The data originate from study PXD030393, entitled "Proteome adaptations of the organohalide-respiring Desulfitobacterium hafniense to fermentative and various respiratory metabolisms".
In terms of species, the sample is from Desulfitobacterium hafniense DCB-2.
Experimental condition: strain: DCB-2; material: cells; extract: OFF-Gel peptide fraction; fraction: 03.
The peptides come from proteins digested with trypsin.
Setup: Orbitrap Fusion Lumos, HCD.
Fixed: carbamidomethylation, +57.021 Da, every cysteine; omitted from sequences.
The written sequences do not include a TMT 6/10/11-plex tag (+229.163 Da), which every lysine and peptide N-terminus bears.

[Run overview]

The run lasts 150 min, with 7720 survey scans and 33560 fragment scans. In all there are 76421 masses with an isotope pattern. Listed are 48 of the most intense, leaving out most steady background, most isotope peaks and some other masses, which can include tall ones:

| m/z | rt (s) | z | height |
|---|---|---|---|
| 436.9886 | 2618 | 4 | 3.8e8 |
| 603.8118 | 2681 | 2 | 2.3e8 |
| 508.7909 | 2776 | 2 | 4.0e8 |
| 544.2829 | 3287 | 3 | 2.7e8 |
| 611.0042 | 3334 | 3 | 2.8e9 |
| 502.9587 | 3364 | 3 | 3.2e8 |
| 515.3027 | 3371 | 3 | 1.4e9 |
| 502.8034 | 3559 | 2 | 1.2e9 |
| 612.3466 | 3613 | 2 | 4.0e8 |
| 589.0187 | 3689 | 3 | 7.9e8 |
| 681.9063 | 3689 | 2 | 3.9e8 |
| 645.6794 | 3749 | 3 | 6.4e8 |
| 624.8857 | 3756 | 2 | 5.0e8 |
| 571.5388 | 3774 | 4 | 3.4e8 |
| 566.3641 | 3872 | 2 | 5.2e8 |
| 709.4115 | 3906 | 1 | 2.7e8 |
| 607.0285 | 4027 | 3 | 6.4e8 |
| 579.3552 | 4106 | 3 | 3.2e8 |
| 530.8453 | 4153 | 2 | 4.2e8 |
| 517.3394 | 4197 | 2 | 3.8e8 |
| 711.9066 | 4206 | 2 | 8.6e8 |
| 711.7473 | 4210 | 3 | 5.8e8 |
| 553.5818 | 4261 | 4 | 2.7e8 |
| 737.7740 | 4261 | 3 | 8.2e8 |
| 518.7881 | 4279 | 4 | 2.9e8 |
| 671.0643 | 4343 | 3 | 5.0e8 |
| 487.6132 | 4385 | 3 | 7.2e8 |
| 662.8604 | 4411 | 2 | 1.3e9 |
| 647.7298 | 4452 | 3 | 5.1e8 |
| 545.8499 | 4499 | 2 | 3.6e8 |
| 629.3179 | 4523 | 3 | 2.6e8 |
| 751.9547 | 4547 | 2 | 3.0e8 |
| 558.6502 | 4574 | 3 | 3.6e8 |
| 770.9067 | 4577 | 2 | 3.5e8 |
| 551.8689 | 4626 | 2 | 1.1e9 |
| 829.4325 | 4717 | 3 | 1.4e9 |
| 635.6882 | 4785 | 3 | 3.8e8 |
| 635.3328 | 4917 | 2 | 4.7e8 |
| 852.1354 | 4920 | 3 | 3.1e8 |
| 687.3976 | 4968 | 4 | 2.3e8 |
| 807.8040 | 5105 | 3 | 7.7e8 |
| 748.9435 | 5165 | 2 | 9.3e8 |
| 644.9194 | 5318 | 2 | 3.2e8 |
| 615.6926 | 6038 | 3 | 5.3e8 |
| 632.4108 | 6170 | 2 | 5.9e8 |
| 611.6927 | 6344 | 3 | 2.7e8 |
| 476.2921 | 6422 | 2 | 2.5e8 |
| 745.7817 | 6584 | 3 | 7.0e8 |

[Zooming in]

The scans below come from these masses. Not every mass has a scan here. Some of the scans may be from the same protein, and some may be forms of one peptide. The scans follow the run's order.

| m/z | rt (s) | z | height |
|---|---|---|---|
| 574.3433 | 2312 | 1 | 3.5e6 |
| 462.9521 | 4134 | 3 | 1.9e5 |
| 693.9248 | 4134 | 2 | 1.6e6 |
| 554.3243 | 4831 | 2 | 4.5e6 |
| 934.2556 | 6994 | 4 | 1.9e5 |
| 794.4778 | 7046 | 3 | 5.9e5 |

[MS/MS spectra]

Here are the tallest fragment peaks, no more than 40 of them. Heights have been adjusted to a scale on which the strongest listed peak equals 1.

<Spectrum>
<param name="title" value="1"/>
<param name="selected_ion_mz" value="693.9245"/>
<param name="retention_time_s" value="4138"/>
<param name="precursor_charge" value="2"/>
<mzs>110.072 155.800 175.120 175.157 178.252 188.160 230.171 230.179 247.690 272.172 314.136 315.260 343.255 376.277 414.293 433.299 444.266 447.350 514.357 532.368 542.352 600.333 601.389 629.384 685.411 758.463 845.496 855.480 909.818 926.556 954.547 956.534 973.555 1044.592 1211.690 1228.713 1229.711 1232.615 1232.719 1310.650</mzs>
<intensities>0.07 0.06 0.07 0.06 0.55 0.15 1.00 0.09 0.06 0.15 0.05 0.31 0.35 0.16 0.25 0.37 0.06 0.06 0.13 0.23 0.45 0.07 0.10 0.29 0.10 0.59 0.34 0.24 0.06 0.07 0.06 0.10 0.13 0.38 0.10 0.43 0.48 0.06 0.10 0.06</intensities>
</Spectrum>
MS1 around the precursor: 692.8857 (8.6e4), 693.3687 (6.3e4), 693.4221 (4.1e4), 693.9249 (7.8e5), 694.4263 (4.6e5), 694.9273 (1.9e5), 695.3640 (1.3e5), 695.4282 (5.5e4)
Possible identities:
1) IAQSPEVGK [0.99]
Explained peaks: 230.171 whole tag, 758.463 y5, 542.352 b3, 1044.592 y8, 433.299 y2, 343.255 b1, 845.496 y6, 315.260 a1, 629.384 b4, 414.293 b2, 855.480 b6, 532.368 y3, 376.277 y1, 514.357 a3, 973.555 y7, 601.389 a4, 685.411 parent-17(2+), 956.534 y7-17, 926.556 a7, 954.547 b7, 314.136 SPE internal

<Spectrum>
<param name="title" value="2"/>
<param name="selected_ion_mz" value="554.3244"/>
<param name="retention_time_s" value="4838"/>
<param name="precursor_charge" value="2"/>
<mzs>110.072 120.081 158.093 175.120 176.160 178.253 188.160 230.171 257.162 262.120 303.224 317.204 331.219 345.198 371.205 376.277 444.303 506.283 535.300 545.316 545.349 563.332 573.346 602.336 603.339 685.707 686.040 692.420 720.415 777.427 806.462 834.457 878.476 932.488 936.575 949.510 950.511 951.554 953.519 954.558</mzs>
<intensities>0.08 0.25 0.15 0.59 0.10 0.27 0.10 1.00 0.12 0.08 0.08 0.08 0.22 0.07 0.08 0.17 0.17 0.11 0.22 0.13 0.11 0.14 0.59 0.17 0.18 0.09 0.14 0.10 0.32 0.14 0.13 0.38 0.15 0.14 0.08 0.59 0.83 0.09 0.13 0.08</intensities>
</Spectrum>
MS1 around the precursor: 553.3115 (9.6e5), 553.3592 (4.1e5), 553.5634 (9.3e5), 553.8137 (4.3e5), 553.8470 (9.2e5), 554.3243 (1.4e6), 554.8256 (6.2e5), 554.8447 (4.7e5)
Possible identities:
1) TLEFNVR [0.99]
Explained peaks: 230.171 whole tag, 573.346 b3, 175.120 y1, 834.457 b5, 720.415 b4, 120.081 immonium F, 535.300 y4, 331.219 b1, 444.303 b2, 158.093 y1-17, 777.427 y6, 806.462 a5, 545.316 parent-18(2+), 257.162 y2-17, 545.349 a3, 692.420 a4, 262.120 FN internal, 371.205 y3-17, 303.224 a1

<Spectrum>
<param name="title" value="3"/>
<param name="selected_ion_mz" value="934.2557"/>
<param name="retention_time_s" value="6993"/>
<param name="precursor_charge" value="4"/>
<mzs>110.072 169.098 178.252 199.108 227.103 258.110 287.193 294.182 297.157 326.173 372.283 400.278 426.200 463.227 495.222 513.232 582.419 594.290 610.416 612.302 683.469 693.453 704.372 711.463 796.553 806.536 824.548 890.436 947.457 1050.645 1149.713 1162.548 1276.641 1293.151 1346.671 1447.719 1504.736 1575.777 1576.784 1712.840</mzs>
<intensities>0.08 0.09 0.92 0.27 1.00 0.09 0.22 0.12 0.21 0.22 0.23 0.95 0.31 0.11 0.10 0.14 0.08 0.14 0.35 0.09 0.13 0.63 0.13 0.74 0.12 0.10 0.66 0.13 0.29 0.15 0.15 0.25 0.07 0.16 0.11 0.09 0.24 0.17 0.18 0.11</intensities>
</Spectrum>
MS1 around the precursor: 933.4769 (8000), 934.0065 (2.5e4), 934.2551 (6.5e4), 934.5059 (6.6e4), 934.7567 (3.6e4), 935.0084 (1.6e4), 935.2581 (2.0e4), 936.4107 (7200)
Possible identities:
1) GIPITLPEVPAQESVIFHAGTALSQGGELQSSGGR with an M+1 precursor [0.99]
Explained peaks: 227.103 PE internal, 400.278 b2, 711.463 b5, 824.548 b6, 693.453 b5-18, 610.416 b4, 426.200 PAQE internal, 947.457 y10, 199.108 PE-28 internal, 1162.548 y12, 1504.736 y16, 372.283 a2, 287.193 b1, 326.173 PEV internal, 297.157 PAQ internal, 1576.784 y17 isotope, 1575.777 y17, 1050.645 b8, 1149.713 b9, 513.232 PAQES internal, 890.436 y9, 704.372 y7, 683.469 a5, 796.553 a6, 1712.840 y18, 463.227 y5, 1346.671 y14, 806.536 b6-18, 1447.719 y15, 169.098 PA internal, 612.302 PAQESV internal, 258.110 QE internal, 582.419 a4, 110.072 immonium H

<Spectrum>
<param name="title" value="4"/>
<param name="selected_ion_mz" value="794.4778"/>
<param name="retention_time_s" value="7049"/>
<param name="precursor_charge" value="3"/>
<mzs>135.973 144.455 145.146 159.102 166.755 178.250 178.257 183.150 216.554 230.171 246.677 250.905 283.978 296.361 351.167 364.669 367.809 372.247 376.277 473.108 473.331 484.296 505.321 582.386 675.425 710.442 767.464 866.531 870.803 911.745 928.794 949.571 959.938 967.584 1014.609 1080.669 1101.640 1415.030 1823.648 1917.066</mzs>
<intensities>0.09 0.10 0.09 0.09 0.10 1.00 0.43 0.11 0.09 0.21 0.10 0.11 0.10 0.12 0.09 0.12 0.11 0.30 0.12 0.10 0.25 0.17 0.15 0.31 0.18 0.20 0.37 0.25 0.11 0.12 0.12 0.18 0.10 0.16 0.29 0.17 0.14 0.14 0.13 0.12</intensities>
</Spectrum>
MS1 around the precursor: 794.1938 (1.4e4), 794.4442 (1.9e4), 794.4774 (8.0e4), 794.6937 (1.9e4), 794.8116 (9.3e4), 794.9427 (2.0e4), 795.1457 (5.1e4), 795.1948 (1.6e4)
Possible identities:
1) AAPIQGVTLLSSPLEAVEK [0.99]
Explained peaks: 767.464 b6, 582.386 b4, 372.247 b2, 1014.609 y7, 866.531 b7, 230.171 whole tag, 710.442 b5, 949.571 b8-18, 675.425 y4, 1080.669 b9, 967.584 b8, 505.321 y2, 1101.640 y8, 376.277 y1

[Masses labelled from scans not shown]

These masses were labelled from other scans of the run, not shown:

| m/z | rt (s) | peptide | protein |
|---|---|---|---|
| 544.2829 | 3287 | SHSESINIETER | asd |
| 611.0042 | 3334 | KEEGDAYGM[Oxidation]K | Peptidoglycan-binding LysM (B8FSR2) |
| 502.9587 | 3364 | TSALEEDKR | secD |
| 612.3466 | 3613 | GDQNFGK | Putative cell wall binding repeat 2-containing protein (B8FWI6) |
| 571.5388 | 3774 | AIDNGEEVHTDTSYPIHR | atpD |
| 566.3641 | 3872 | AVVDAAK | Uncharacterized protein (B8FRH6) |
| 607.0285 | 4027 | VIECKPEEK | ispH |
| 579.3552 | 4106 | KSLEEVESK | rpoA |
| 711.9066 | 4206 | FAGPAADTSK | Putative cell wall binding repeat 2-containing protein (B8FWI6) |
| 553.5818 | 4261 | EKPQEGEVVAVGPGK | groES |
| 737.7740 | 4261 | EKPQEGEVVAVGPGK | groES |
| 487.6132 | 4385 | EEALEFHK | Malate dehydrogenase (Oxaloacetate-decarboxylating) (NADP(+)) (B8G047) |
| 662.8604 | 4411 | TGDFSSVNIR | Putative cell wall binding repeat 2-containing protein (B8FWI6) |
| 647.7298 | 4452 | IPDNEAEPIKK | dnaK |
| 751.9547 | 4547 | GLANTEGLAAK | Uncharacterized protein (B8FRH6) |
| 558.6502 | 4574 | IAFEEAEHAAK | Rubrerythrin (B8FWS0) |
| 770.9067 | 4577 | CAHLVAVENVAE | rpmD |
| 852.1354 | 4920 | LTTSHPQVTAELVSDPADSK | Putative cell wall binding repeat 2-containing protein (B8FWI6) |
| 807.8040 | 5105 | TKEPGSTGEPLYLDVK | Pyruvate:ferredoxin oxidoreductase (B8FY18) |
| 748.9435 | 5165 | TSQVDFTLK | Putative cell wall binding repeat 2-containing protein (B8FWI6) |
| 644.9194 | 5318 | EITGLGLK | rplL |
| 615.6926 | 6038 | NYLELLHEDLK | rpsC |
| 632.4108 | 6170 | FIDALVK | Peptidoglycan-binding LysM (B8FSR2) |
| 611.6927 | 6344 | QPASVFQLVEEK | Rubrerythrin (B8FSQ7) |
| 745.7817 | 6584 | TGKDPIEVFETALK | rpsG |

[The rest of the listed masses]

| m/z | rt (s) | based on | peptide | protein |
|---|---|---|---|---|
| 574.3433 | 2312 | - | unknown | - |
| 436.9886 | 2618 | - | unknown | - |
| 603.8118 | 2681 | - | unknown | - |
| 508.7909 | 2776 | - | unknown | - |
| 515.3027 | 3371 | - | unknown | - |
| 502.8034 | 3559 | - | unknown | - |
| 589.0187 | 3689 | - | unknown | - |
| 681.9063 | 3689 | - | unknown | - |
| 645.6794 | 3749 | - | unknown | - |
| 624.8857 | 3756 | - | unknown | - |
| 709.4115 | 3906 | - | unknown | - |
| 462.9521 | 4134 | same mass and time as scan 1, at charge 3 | IAQSPEVGK | purD |
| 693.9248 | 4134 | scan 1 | IAQSPEVGK | purD |
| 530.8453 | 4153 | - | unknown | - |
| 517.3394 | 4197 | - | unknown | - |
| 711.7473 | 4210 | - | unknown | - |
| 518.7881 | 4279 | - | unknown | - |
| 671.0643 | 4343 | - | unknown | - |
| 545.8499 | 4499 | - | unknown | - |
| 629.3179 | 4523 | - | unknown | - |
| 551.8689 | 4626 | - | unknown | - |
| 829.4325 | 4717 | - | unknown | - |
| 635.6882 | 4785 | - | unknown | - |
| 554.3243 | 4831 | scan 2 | TLEFNVR | purD |
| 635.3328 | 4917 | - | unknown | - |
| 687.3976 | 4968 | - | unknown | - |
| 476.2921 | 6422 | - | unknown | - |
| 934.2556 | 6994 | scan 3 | GIPITLPEVPAQESVIFHAGTALSQGGELQSSGGR with an M+1 precursor | purD |
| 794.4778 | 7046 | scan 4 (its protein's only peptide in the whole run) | AAPIQGVTLLSSPLEAVEK | Dipicolinic acid synthetase, A subunit (B8FQZ2) (rests on one peptide) |

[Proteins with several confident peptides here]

- Scans 1, 2 and 3: 3 peptides of Phosphoribosylamine--glycine ligase (purD, B8FP07). These scans cover residues 21-29, 280-286 and 344-378 of its 419 residues.